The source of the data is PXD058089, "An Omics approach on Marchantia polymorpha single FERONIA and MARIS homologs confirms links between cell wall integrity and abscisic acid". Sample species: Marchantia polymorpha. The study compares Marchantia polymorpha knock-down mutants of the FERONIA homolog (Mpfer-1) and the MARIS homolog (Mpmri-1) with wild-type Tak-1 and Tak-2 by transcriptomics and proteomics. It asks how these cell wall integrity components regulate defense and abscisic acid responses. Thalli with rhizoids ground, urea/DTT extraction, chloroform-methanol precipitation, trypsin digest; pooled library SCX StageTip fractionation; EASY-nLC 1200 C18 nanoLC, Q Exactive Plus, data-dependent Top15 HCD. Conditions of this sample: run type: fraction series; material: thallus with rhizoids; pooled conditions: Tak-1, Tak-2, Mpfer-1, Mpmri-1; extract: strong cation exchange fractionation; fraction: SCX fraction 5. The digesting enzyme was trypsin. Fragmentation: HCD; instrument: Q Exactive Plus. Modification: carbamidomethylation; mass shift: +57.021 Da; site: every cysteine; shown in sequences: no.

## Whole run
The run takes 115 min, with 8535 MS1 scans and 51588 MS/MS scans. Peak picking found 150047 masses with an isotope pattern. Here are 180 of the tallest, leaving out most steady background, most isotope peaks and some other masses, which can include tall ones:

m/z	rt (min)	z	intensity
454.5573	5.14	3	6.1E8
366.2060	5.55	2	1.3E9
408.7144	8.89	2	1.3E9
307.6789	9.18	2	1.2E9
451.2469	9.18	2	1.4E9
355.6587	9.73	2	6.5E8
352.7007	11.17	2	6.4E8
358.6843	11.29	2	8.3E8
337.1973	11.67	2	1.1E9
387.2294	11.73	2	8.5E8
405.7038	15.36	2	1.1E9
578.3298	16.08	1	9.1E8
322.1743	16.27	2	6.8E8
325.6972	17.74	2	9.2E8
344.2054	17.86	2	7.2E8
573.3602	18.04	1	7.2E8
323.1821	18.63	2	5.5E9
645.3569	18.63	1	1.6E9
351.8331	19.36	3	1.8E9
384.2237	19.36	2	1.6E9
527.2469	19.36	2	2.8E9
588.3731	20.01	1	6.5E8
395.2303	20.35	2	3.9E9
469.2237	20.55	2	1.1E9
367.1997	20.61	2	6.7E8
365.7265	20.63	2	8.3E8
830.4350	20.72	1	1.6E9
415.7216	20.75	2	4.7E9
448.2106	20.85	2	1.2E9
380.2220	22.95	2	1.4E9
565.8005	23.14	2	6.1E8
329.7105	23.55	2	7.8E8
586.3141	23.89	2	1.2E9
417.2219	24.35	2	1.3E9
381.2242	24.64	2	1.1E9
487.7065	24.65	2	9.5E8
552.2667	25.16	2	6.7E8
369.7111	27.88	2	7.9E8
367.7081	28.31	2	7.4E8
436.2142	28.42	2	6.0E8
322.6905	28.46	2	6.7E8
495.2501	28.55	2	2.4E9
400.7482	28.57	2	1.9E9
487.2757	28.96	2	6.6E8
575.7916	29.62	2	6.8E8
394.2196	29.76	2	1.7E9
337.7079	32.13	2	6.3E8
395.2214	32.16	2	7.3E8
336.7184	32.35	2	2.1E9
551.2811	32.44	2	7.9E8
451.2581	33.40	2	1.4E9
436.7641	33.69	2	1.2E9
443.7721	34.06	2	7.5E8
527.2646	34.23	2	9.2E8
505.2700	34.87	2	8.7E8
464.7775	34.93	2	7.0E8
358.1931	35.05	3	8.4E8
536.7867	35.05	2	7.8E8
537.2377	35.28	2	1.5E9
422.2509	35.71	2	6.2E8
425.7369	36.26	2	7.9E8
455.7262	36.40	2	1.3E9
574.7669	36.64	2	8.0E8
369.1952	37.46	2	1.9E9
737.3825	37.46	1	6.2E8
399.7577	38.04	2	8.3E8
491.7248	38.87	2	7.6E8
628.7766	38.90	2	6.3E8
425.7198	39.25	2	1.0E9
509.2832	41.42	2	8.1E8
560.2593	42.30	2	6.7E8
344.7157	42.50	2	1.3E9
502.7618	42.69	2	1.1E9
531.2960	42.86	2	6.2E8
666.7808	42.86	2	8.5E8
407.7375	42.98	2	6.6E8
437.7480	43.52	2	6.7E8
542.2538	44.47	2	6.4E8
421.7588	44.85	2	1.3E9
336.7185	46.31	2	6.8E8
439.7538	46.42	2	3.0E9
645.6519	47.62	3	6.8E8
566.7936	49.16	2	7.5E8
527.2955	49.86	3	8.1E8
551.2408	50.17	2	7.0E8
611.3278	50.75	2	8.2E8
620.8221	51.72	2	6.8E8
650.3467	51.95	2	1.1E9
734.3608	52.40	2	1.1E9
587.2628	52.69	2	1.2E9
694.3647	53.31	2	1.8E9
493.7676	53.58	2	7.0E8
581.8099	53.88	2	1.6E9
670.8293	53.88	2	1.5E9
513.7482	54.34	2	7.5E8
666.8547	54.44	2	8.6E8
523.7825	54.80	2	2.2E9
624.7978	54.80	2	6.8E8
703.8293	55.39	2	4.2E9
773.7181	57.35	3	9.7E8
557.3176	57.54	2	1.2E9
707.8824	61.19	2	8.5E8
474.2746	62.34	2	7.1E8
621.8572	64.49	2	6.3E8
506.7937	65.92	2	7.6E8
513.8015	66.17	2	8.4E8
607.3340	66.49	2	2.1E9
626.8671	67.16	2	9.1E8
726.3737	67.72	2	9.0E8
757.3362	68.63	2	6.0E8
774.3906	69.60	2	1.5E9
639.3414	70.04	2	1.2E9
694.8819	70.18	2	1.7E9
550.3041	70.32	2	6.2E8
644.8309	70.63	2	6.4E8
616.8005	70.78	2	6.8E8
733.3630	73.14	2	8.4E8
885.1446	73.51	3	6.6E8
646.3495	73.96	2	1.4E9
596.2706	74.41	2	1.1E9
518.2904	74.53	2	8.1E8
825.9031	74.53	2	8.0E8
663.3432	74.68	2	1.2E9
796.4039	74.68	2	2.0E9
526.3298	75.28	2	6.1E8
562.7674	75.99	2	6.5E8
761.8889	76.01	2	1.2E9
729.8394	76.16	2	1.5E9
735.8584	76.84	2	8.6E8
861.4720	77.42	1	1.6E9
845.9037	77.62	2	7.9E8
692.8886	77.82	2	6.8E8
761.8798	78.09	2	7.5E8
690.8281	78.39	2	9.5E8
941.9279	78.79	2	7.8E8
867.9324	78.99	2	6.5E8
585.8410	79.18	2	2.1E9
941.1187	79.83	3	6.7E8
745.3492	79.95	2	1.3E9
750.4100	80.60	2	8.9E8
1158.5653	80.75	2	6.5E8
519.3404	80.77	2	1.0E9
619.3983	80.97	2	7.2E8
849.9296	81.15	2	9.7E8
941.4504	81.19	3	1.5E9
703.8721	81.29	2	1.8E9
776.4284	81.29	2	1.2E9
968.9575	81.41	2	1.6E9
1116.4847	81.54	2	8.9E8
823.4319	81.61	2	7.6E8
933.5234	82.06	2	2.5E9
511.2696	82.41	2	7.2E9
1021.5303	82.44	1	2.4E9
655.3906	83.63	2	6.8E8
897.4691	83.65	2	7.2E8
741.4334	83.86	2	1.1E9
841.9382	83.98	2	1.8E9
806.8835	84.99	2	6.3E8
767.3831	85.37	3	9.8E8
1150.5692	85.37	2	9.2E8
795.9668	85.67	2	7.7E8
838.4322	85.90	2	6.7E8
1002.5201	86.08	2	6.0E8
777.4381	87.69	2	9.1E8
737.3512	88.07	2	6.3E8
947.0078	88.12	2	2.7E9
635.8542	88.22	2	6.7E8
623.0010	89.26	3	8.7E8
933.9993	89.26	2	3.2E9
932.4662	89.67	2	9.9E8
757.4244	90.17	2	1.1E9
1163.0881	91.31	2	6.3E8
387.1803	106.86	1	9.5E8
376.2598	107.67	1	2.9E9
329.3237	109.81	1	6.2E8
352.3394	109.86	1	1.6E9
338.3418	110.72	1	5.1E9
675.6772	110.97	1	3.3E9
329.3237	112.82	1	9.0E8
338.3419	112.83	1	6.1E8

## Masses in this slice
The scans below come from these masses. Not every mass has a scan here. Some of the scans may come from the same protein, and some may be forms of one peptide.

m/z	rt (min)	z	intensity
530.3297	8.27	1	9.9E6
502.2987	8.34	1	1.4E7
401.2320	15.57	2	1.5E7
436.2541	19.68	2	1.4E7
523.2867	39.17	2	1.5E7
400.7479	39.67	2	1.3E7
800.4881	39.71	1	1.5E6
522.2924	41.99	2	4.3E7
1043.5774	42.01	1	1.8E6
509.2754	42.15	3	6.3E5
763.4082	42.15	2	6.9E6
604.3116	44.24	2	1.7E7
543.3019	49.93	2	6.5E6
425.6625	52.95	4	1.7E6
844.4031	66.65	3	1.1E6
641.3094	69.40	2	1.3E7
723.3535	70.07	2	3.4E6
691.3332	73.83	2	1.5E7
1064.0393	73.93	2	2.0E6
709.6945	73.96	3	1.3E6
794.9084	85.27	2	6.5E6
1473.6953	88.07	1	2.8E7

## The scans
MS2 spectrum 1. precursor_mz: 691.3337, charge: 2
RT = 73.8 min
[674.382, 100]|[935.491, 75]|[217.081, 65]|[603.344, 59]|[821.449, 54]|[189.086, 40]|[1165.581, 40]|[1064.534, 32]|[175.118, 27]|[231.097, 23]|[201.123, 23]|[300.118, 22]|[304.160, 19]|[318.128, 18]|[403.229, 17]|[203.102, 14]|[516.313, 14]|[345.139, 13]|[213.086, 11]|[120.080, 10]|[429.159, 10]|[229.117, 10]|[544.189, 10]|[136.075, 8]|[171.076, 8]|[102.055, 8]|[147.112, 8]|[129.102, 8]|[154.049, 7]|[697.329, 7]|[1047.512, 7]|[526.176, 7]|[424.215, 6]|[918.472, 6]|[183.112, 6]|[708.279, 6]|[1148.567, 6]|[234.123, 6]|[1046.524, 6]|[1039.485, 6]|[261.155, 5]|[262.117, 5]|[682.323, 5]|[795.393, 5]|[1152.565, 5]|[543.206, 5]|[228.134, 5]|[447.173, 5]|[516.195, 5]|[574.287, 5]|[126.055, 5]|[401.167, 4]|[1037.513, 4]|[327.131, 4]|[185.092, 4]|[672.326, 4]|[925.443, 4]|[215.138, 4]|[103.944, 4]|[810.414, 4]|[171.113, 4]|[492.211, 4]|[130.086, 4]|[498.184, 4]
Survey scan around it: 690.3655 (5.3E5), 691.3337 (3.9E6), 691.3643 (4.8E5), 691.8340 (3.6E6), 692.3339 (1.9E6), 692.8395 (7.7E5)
Putative peptide: SETENFASLVER
Probability correct: 0.99
Fragment matches:
102.06  imm E
120.08  imm F
175.12  y1
183.11  internal-SL-H2O
189.09  a2
201.12  internal-SL
203.10  internal-ET-CO
213.09  internal-ET-H2O
217.08  b2
229.12  internal-VE
231.10  internal-ET
234.12  internal-NF-CO
262.12  internal-NF
300.12  b3-H2O
304.16  y2
318.13  b3
327.13  internal-TEN-H2O
345.14  internal-TEN
403.23  y3
429.16  b4-H2O
447.17  b4
492.21  internal-TENF
516.31  y4
543.21  b5-H2O
544.19  b5-NH3
574.29  y10-H2O^2+
603.34  y5
674.38  y6
682.32  precursor-H2O^2+
708.28  b6
821.45  y7
918.47  y8-NH3
935.49  y8
1046.52  y9-H2O
1047.51  y9-NH3
1064.53  y9
1165.58  y10

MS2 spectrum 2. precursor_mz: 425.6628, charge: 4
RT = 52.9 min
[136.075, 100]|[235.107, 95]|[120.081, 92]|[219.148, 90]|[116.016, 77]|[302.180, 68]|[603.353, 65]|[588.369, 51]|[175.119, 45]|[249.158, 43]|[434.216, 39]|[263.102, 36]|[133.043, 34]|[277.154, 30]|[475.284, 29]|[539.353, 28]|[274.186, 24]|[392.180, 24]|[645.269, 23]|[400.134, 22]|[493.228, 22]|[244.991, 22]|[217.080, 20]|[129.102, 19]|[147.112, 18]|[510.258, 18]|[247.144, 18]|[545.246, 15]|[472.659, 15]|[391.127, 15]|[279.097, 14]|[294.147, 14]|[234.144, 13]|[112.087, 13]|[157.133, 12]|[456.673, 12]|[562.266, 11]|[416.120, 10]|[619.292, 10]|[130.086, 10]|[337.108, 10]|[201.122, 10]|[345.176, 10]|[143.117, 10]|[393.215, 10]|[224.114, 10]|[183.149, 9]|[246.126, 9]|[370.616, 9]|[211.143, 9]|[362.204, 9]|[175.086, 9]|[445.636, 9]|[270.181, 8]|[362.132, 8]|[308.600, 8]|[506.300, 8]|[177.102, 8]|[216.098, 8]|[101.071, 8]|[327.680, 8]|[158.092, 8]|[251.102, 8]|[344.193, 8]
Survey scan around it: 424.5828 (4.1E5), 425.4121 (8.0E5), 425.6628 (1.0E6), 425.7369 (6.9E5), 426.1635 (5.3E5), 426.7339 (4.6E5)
Putative peptide: none found

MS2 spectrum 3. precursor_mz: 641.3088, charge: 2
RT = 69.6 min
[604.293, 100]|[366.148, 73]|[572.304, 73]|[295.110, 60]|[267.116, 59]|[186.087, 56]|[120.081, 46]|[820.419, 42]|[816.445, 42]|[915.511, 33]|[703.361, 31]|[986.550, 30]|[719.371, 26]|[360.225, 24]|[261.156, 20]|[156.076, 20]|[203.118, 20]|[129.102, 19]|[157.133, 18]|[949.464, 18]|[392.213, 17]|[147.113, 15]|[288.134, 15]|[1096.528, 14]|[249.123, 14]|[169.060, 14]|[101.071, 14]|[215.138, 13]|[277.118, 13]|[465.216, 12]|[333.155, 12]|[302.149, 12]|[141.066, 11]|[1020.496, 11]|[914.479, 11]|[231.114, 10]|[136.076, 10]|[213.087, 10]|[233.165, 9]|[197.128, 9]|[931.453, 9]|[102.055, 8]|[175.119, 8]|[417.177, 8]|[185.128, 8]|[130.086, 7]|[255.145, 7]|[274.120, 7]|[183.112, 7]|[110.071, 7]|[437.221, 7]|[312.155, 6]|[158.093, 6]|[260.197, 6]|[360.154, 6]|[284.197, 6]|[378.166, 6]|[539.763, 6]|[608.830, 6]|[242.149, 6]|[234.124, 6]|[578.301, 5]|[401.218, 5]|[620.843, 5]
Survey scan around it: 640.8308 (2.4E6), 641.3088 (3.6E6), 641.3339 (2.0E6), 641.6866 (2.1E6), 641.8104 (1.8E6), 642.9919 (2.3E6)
Putative peptide: ANFETFPDVGGK
Probability correct: 0.99
Fragment matches:
102.06  imm E
120.08  imm F
129.10  y1-H2O
130.09  y1-NH3
147.11  y1
158.09  a2
169.06  b2-NH3
186.09  b2
261.16  y3
312.16  internal-PDV
333.16  b3
360.15  internal-FPD
360.23  y4
378.17  internal-FET
539.76  y10-H2O^2+
572.30  y6
719.37  y7
820.42  y8
931.45  y9-H2O
949.46  y9
1096.53  y10
Looks chimeric with: M[Oxidation]FAVLVPDSSAK, 2+, precursor 640.83. Ions: b2 295.11, b3 366.15, y4 392.21, b4 465.22, b5 578.30, y6 604.29, y7 703.36, y8 816.45, y9 915.51, y10 986.55

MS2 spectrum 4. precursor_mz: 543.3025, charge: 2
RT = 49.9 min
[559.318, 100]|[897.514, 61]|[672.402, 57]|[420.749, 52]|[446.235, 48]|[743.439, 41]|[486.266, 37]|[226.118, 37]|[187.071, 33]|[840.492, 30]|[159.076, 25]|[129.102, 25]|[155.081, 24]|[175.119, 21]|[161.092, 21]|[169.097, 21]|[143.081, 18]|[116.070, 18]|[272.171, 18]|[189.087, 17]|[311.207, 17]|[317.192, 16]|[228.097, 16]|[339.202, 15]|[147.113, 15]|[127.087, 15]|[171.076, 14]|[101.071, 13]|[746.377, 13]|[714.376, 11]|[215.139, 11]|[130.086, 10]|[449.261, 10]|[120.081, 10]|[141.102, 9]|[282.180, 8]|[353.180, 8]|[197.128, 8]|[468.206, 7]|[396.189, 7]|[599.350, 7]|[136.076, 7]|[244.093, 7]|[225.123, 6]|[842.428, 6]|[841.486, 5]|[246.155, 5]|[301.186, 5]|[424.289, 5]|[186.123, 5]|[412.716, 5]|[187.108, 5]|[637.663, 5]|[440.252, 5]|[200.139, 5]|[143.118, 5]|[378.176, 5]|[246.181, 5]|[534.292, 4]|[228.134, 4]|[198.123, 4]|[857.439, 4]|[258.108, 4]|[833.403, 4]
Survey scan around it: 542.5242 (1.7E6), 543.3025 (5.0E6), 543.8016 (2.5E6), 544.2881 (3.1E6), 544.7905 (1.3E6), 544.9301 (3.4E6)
Putative peptide: STGPALIEAAR
Probability correct: 0.99
Fragment matches:
127.09  internal-GP-CO
141.10  internal-PA-CO
143.08  internal-AA
155.08  internal-GP
159.08  internal-TG
161.09  a2
169.10  internal-PA
171.08  b2-H2O
175.12  y1
189.09  b2
226.12  internal-GPA
228.10  b3-H2O
246.16  y2
282.18  internal-PAL
317.19  y3
339.20  internal-GPAL
396.19  b5-H2O
420.75  y8^2+
440.25  y9-H2O^2+
446.24  y4
449.26  y9^2+
534.29  precursor-H2O^2+
559.32  y5
672.40  y6
743.44  y7
840.49  y8
897.51  y9

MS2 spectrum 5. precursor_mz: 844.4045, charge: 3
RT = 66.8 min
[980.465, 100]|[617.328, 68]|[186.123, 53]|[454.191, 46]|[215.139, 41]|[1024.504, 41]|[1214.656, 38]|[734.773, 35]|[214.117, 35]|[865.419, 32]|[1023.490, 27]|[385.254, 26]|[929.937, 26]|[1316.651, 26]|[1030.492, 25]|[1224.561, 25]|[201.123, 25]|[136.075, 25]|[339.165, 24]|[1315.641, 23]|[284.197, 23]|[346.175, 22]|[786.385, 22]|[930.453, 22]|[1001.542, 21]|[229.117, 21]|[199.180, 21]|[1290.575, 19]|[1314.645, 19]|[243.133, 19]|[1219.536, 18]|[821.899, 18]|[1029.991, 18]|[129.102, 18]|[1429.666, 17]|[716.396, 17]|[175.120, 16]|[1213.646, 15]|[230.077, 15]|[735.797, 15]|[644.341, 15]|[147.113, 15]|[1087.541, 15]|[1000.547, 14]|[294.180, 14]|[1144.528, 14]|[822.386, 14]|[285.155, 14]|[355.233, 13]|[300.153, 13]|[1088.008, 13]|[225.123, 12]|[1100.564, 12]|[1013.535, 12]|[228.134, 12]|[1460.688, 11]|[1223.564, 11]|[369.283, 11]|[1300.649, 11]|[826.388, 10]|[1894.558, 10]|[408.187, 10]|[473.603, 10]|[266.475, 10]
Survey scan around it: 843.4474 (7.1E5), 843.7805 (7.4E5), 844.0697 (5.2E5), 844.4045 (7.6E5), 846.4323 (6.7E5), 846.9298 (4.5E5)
Putative peptide: ELNDVTESAAAEAESGNEAKEPLR selected as M+1
Probability correct: 0.99
Fragment matches:
175.12  y1
214.12  internal-AAA
215.14  a2
225.12  b2-H2O
243.13  b2
339.17  b3-H2O
385.25  y3
454.19  b4-H2O
786.39  y15^2+
821.90  y16^2+
865.42  y17^2+
929.94  y18^2+
980.47  y19^2+
1013.54  y9
1029.99  y20^2+
1030.49  y20^2+ iso1
1100.56  y10
1144.53  y22^2+
1300.65  y12
1429.67  y13

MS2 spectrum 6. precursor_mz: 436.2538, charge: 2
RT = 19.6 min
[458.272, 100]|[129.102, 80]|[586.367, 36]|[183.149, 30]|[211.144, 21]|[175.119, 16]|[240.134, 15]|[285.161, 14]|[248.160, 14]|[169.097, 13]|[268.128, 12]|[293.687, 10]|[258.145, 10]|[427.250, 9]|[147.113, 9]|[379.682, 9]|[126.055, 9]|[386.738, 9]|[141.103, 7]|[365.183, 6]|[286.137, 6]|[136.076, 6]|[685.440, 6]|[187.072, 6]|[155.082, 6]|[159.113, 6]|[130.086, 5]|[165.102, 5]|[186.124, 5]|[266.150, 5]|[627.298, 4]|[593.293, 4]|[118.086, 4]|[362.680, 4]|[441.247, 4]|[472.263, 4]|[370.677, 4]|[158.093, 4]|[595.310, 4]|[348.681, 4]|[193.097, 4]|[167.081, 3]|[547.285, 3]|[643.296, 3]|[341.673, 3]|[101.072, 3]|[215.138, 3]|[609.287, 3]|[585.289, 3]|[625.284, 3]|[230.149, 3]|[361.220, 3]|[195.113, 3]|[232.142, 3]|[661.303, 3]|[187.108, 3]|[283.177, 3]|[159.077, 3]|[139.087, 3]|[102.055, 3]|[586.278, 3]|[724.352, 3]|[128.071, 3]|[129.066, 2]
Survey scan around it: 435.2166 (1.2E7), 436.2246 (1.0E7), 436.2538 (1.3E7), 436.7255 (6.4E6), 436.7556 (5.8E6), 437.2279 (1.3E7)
Putative peptide: [Acetyl]-GSVKPSVR
Probability correct: 0.99
Fragment matches:
158.09  y1-NH3
159.08  a2
175.12  y1
187.07  b2
258.15  a3
268.13  b3-H2O
286.14  b3
293.69  y5^2+
361.22  y3
386.74  y7^2+
427.25  precursor-H2O^2+
441.25  y4-NH3
458.27  y4
586.37  y5
685.44  y6

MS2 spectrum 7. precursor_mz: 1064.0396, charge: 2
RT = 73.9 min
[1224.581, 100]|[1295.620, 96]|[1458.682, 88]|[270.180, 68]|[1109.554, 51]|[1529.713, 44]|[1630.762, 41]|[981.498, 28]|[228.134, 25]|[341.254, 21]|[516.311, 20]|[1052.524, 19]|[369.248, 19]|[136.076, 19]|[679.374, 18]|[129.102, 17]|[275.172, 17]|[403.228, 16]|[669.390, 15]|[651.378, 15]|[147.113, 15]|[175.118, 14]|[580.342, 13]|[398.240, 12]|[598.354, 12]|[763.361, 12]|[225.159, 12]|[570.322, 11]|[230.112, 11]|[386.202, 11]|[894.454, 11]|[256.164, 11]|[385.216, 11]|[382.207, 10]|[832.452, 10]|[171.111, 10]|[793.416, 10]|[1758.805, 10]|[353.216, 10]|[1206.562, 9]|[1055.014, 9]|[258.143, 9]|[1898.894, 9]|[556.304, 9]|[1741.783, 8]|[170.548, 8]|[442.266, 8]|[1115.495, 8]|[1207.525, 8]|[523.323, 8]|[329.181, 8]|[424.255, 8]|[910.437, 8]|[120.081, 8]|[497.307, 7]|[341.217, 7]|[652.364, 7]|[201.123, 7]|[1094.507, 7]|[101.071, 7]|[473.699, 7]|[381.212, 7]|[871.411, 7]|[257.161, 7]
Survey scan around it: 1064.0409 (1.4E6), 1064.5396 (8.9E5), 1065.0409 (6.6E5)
Putative peptide: LGVVQTAYAN[Deamidated]GASTNYLQQK
Probability correct: 0.99
Fragment matches:
101.07  imm Q
129.10  y1-H2O
136.08  imm Y
147.11  y1
171.11  b2
228.13  internal-VQ
230.11  internal-QT
256.16  internal-GVV
257.16  y2-H2O
258.14  y2-NH3
270.18  b3
275.17  y2
329.18  internal-VQT
341.25  a4
369.25  b4
385.22  y3-H2O
386.20  y3-NH3
403.23  y3
497.31  b5
516.31  y4
580.34  b6-H2O
598.35  b6
651.38  b7-H2O
652.36  b7-NH3
669.39  b7
679.37  y5
793.42  y6
832.45  b8
871.41  y16-NH3^2+
894.45  y7
981.50  y8
1052.52  y9
1109.55  y10
1206.56  y11-H2O
1224.58  y11
1295.62  y12
1458.68  y13
1529.71  y14
1630.76  y15
1741.78  y16-NH3
1758.81  y16

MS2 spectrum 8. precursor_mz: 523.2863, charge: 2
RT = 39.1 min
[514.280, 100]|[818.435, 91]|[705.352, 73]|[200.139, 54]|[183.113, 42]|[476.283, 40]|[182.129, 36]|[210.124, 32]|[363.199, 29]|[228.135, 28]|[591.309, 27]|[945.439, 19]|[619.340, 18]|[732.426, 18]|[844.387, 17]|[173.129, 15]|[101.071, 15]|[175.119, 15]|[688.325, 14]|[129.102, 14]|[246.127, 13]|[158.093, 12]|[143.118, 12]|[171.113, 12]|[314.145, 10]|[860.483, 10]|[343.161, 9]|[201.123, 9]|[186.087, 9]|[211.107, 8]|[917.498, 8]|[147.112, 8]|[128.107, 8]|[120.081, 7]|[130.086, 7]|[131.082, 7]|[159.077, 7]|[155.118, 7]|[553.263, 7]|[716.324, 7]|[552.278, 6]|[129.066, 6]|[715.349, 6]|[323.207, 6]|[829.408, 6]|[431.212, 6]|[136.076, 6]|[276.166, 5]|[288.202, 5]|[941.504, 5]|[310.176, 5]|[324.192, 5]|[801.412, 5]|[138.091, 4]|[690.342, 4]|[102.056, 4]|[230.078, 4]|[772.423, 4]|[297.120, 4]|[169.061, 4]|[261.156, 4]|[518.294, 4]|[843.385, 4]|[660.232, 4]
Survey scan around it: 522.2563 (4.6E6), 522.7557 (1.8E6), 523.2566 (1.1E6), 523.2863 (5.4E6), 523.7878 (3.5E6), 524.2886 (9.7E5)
Putative peptide: QVINDLSTR
Probability correct: 0.99
Fragment matches:
101.07  a1
158.09  y1-NH3
173.13  internal-LS-CO
175.12  y1
183.11  internal-LS-H2O
200.14  a2
201.12  internal-LS
210.12  b2-H2O
211.11  b2-NH3
228.14  b2
230.08  internal-ND
276.17  y2
323.21  b3-H2O
324.19  b3-NH3
343.16  internal-IND
363.20  y3
476.28  y4
514.28  precursor-H2O^2+
552.28  b5-H2O
553.26  b5-NH3
591.31  y5
688.33  y6-NH3
705.35  y6
801.41  y7-NH3
818.44  y7
917.50  y8

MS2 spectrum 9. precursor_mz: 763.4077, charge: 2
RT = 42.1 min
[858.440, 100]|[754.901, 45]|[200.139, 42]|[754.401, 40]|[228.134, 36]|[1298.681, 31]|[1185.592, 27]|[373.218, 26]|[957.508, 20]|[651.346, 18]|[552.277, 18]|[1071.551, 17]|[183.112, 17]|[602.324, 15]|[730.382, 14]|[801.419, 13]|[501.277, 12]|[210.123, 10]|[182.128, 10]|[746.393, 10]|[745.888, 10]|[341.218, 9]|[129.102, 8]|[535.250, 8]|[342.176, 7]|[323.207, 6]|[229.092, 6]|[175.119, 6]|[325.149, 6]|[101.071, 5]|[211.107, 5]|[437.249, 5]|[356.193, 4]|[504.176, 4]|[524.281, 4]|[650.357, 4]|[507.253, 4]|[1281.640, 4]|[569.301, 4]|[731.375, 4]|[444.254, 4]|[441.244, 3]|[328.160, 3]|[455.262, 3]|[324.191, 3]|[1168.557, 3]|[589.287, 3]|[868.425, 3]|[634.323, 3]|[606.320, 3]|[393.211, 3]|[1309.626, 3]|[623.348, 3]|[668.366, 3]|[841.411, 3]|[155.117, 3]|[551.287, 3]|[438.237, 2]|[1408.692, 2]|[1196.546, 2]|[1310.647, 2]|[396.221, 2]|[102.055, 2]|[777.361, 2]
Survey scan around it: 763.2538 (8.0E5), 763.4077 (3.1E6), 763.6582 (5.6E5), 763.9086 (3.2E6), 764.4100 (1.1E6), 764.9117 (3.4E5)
Putative peptide: QVLNNVGAQTGAPTR
Probability correct: 0.99
Fragment matches:
101.07  a1
175.12  y1
200.14  a2
210.12  b2-H2O
211.11  b2-NH3
228.13  b2
229.09  internal-NN
323.21  b3-H2O
324.19  b3-NH3
328.16  internal-NNV
341.22  b3
342.18  internal-LNN
356.19  y3-NH3
373.22  y3
437.25  b4-H2O
438.24  b4-NH3
441.24  internal-VLNN
444.25  y4
455.26  b4
501.28  y5
551.29  b5-H2O
552.28  b5-NH3
569.30  b5
602.32  y6
650.36  b6-H2O
651.35  b6-NH3
668.37  b6
730.38  y7
754.40  precursor-H2O^2+
754.90  precursor-NH3^2+
801.42  y8
841.41  y9-NH3
858.44  y9
957.51  y10
1071.55  y11
1168.56  y12-NH3
1185.59  y12
1281.64  y13-NH3
1298.68  y13

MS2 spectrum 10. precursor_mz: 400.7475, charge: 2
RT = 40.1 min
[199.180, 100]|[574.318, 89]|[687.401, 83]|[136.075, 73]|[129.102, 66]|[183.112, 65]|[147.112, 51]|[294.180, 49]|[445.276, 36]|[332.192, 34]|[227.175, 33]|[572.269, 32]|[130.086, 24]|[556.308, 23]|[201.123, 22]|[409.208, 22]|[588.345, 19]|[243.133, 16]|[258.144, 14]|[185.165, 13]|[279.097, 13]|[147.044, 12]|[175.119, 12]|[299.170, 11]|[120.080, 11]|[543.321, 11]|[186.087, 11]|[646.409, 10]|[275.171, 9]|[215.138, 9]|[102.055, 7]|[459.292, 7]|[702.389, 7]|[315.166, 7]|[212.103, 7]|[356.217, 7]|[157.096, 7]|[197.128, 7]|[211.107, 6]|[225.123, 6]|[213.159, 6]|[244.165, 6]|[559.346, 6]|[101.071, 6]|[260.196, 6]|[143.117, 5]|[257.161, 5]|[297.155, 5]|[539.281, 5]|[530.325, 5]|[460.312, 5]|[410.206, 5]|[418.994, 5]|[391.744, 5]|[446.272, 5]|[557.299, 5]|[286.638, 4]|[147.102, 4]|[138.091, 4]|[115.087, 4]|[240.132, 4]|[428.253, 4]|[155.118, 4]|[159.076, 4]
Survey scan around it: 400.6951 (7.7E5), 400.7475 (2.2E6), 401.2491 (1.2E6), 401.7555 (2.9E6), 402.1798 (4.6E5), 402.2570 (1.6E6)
Putative peptide: ILELGQK
Probability correct: 0.99
Fragment matches:
101.07  imm Q
102.06  imm E
129.10  y1-H2O
130.09  y1-NH3
147.11  y1
186.09  internal-GQ
199.18  a2
215.14  internal-LE-CO
225.12  internal-LE-H2O
227.18  b2
243.13  internal-LE
257.16  y2-H2O
258.14  y2-NH3
275.17  y2
299.17  internal-LGQ
315.17  y3-NH3
332.19  y3
356.22  b3
391.74  precursor-H2O^2+
428.25  y4-NH3
445.28  y4
556.31  y5-H2O
574.32  y5
687.40  y6

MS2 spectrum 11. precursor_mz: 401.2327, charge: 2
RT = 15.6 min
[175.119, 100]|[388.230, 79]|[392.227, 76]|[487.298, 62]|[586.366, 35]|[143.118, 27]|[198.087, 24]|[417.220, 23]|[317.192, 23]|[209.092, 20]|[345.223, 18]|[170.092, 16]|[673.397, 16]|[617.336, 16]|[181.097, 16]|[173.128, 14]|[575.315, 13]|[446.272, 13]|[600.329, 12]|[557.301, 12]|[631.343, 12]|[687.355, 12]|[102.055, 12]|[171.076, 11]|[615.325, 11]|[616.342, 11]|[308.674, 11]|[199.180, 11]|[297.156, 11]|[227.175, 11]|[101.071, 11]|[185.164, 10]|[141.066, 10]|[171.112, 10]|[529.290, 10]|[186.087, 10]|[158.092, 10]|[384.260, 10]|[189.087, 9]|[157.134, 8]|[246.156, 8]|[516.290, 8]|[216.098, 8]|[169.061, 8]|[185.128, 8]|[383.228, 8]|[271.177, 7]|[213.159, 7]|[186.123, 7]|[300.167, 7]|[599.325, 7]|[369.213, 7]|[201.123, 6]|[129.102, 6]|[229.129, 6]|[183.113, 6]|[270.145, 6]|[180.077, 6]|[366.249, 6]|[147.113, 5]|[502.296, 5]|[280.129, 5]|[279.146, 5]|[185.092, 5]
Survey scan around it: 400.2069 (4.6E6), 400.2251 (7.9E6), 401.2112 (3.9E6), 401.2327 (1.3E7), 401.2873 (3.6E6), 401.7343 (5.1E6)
Putative peptide: QSVVAAAR
Probability correct: 0.99
Fragment matches:
101.07  a1
143.12  internal-VA-CO
158.09  y1-NH3
171.11  internal-VA
175.12  y1
198.09  b2-H2O
216.10  b2
229.13  y2-NH3
246.16  y2
297.16  b3-H2O
300.17  y3-NH3
317.19  y3
388.23  y4
392.23  precursor-H2O^2+
487.30  y5
586.37  y6
673.40  y7

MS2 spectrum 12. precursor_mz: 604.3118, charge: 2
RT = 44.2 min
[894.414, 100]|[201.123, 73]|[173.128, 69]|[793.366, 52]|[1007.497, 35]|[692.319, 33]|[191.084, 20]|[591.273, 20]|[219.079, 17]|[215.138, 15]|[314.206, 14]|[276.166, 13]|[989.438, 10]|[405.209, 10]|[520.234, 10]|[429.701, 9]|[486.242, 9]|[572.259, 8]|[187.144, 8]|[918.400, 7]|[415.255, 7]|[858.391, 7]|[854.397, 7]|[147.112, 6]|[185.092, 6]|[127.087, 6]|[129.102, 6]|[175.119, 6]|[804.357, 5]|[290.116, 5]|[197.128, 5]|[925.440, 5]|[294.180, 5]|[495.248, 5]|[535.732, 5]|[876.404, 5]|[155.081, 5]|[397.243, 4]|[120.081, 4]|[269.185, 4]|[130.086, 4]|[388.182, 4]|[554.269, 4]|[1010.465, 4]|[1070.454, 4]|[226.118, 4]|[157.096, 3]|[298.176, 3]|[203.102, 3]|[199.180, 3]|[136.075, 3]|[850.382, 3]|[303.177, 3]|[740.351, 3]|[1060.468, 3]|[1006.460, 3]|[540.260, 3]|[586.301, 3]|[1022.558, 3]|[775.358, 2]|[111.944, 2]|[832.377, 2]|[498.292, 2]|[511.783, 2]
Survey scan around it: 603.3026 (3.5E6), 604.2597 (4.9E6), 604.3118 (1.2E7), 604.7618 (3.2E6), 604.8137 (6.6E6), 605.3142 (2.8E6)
Putative peptide: SLITTTADETR
Probability correct: 0.99
Fragment matches:
173.13  a2
175.12  y1
185.09  internal-TT-H2O
187.14  internal-IT-CO
197.13  internal-IT-H2O
201.12  b2
203.10  internal-TT
215.14  internal-IT
276.17  y2
314.21  b3
388.18  y3-NH3
397.24  b4-H2O
405.21  y3
415.26  b4
495.25  y9-H2O^2+
498.29  b5-H2O
520.23  y4
591.27  y5
692.32  y6
775.36  y7-H2O
793.37  y7
876.40  y8-H2O
894.41  y8
1007.50  y9

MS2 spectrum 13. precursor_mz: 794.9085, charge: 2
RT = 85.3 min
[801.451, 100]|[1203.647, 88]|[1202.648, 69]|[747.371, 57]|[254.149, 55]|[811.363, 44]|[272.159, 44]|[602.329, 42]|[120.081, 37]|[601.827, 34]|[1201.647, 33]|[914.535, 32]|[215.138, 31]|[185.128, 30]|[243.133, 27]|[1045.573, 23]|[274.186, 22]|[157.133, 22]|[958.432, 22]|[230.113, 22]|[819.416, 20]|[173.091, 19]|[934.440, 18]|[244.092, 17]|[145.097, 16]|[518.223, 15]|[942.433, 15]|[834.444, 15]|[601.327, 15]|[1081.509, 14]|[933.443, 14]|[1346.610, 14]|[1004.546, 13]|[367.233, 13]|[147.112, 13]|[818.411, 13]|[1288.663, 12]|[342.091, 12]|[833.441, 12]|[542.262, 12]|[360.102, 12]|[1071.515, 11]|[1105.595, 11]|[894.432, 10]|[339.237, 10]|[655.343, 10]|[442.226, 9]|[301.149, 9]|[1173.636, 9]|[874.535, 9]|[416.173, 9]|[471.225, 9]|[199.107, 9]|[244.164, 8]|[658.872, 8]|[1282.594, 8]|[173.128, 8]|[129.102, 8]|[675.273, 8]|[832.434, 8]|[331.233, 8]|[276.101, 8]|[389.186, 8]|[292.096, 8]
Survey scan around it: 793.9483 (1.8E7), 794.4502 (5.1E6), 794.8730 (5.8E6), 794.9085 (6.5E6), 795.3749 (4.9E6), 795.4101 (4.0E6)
Putative peptide: TAGADQMIPMELALK
Probability correct: 0.99
Fragment matches:
129.10  y1-H2O
145.10  a2
147.11  y1
173.09  b2
230.11  b3
244.09  internal-GAD
301.15  b4
331.23  y3
416.17  b5
471.23  internal-IPME
542.26  internal-PMELA
655.34  internal-PMELAL
675.27  b7
801.45  y7
914.54  y8
1045.57  y9
1173.64  y10
1288.66  y11
Looks chimeric with: LESGMLFPAFSDM[Oxidation]K, 2+, precursor 794.87. Ions: b2 243.13, b5 518.22, y7 811.36, y8 958.43, y9 1071.52, y12 1346.61

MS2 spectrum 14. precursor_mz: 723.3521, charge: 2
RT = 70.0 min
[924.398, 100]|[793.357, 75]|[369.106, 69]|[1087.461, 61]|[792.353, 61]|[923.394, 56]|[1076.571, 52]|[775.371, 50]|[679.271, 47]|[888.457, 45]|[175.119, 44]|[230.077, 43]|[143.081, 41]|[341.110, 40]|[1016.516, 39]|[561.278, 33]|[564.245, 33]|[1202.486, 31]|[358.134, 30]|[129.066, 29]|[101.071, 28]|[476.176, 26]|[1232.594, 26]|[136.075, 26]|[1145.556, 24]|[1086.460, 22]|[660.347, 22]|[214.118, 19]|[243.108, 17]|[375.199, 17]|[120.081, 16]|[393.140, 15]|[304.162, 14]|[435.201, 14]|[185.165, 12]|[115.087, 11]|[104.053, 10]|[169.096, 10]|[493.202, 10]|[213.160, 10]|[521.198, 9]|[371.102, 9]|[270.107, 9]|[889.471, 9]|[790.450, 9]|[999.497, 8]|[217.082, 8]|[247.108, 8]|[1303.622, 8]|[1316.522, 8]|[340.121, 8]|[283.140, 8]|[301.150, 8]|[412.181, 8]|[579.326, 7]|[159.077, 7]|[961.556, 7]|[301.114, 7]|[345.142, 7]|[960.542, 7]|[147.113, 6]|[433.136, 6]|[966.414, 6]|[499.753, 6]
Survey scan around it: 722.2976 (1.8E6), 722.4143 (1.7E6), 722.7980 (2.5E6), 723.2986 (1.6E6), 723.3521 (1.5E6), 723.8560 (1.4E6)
Putative peptide: AAASEQLDVWAER
Probability correct: 0.99
Fragment matches:
101.07  imm Q
115.09  a2
143.08  b2
175.12  y1
214.12  b3
283.14  b4-H2O
301.15  b4
304.16  y2
345.14  internal-SEQ
375.20  y3
412.18  b5-H2O
499.75  y8-H2O^2+
561.28  y4
660.35  y5
775.37  y6
888.46  y7
999.50  y8-NH3
1016.52  y8
1145.56  y9
1232.59  y10
1303.62  y11
Looks chimeric with: GANDYMLDEMER, 2+, precursor 722.30. Ions: b2 129.07, b3 243.11, b4 358.13, y3 435.20, b5 521.20, y4 564.25, y5 679.27, y6 792.35, y7 923.39, y8 1086.46

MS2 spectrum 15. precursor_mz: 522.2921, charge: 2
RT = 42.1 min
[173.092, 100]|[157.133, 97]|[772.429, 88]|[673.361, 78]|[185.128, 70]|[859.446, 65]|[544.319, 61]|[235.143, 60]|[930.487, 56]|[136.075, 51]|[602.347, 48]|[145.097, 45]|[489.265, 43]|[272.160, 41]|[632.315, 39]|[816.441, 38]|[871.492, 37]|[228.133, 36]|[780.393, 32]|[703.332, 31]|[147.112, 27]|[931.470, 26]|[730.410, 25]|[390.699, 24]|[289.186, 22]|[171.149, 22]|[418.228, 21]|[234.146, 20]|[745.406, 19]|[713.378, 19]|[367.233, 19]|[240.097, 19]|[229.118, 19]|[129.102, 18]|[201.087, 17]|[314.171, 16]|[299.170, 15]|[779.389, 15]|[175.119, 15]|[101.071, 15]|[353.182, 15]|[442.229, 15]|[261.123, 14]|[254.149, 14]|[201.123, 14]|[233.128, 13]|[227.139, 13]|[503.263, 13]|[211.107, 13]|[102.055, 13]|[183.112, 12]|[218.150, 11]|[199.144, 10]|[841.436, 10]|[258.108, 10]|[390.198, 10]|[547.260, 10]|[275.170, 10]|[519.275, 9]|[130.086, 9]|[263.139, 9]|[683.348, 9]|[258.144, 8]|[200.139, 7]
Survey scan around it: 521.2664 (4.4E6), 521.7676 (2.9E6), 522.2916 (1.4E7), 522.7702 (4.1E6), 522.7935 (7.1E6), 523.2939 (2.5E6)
Putative peptide: LAEQLAEAAK
Probability correct: 0.99
Fragment matches:
101.07  imm Q
102.06  imm E
129.10  y1-H2O
130.09  y1-NH3
147.11  y1
157.13  a2
185.13  b2
200.14  y2-H2O
201.12  y2-NH3
218.15  y2
272.16  y3-NH3
289.19  y3
314.17  b3
418.23  y4
442.23  b4
489.27  y5
602.35  y6
713.38  y7-NH3
730.41  y7
841.44  y8-H2O
859.45  y8
930.49  y9

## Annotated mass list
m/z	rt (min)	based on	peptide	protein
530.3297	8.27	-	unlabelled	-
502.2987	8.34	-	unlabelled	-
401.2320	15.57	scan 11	QSVVAAAR	Exocyst component Exo84 C-terminal domain-containing protein (A0A176VRM7)
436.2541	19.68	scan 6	[Acetyl]-GSVKPSVR	Exocyst component Exo84 C-terminal domain-containing protein (A0A176VRM7)
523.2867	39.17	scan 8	QVINDLSTR	Exocyst component Exo84 C-terminal domain-containing protein (A0A176VRM7)
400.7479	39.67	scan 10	ILELGQK	Phosphoacetylglucosamine mutase (A0A176WDF6)
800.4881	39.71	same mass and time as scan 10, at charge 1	ILELGQK	Phosphoacetylglucosamine mutase (A0A176WDF6)
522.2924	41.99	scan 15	LAEQLAEAAK	Exocyst component Exo84 C-terminal domain-containing protein (A0A176VRM7)
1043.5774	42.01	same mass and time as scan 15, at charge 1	LAEQLAEAAK	Exocyst component Exo84 C-terminal domain-containing protein (A0A176VRM7)
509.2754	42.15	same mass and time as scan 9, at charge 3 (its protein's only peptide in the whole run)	QVLNNVGAQTGAPTR	Beta-glucosidase (A0A176WAD0) (rests on one peptide)
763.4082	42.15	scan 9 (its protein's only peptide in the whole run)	QVLNNVGAQTGAPTR	Beta-glucosidase (A0A176WAD0) (rests on one peptide)
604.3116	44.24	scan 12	SLITTTADETR	Phosphoacetylglucosamine mutase (A0A176WDF6)
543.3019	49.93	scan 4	STGPALIEAAR	Phosphoacetylglucosamine mutase (A0A176WDF6)
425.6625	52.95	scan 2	unlabelled	-
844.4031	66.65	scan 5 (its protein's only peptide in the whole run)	ELNDVTESAAAEAESGNEAKEPLR selected as M+1	DNA-(apurinic or apyrimidinic site) endonuclease (A0A176WHP0) (rests on one peptide)
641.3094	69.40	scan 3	ANFETFPDVGGK	Phospholipase D (A0A176W3I9)
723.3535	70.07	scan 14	AAASEQLDVWAER	SRP54-type proteins GTP-binding domain-containing protein (A0A176VQK1)
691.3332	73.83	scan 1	SETENFASLVER	Exocyst component Exo84 C-terminal domain-containing protein (A0A176VRM7)
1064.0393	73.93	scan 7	LGVVQTAYAN[Deamidated]GASTNYLQQK	Phosphoacetylglucosamine mutase (A0A176WDF6)
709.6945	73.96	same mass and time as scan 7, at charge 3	LGVVQTAYAN[Deamidated]GASTNYLQQK	Phosphoacetylglucosamine mutase (A0A176WDF6)
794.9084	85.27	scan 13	TAGADQMIPMELALK	Phospholipase D (A0A176W3I9)
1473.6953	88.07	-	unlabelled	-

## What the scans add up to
- Scans 1, 6, 8, 11 and 15: 5 peptides of Exocyst component Exo84 C-terminal domain-containing protein (AXG93_2997s1250, A0A176VRM7). These scans cover residues 2-9, 213-222, 316-327, 546-553 and 711-719 of its 784 residues.
- Scans 3 and 13: 2 peptides of Phospholipase D (AXG93_492s1150, A0A176W3I9). These scans cover residues 625-639 and 870-881 of its 895 residues.
- Scans 4, 7, 10 and 12: 4 peptides of Phosphoacetylglucosamine mutase (AXG93_3016s1350, A0A176WDF6). These scans cover residues 238-248, 326-332, 455-474 and 594-604 of its 671 residues.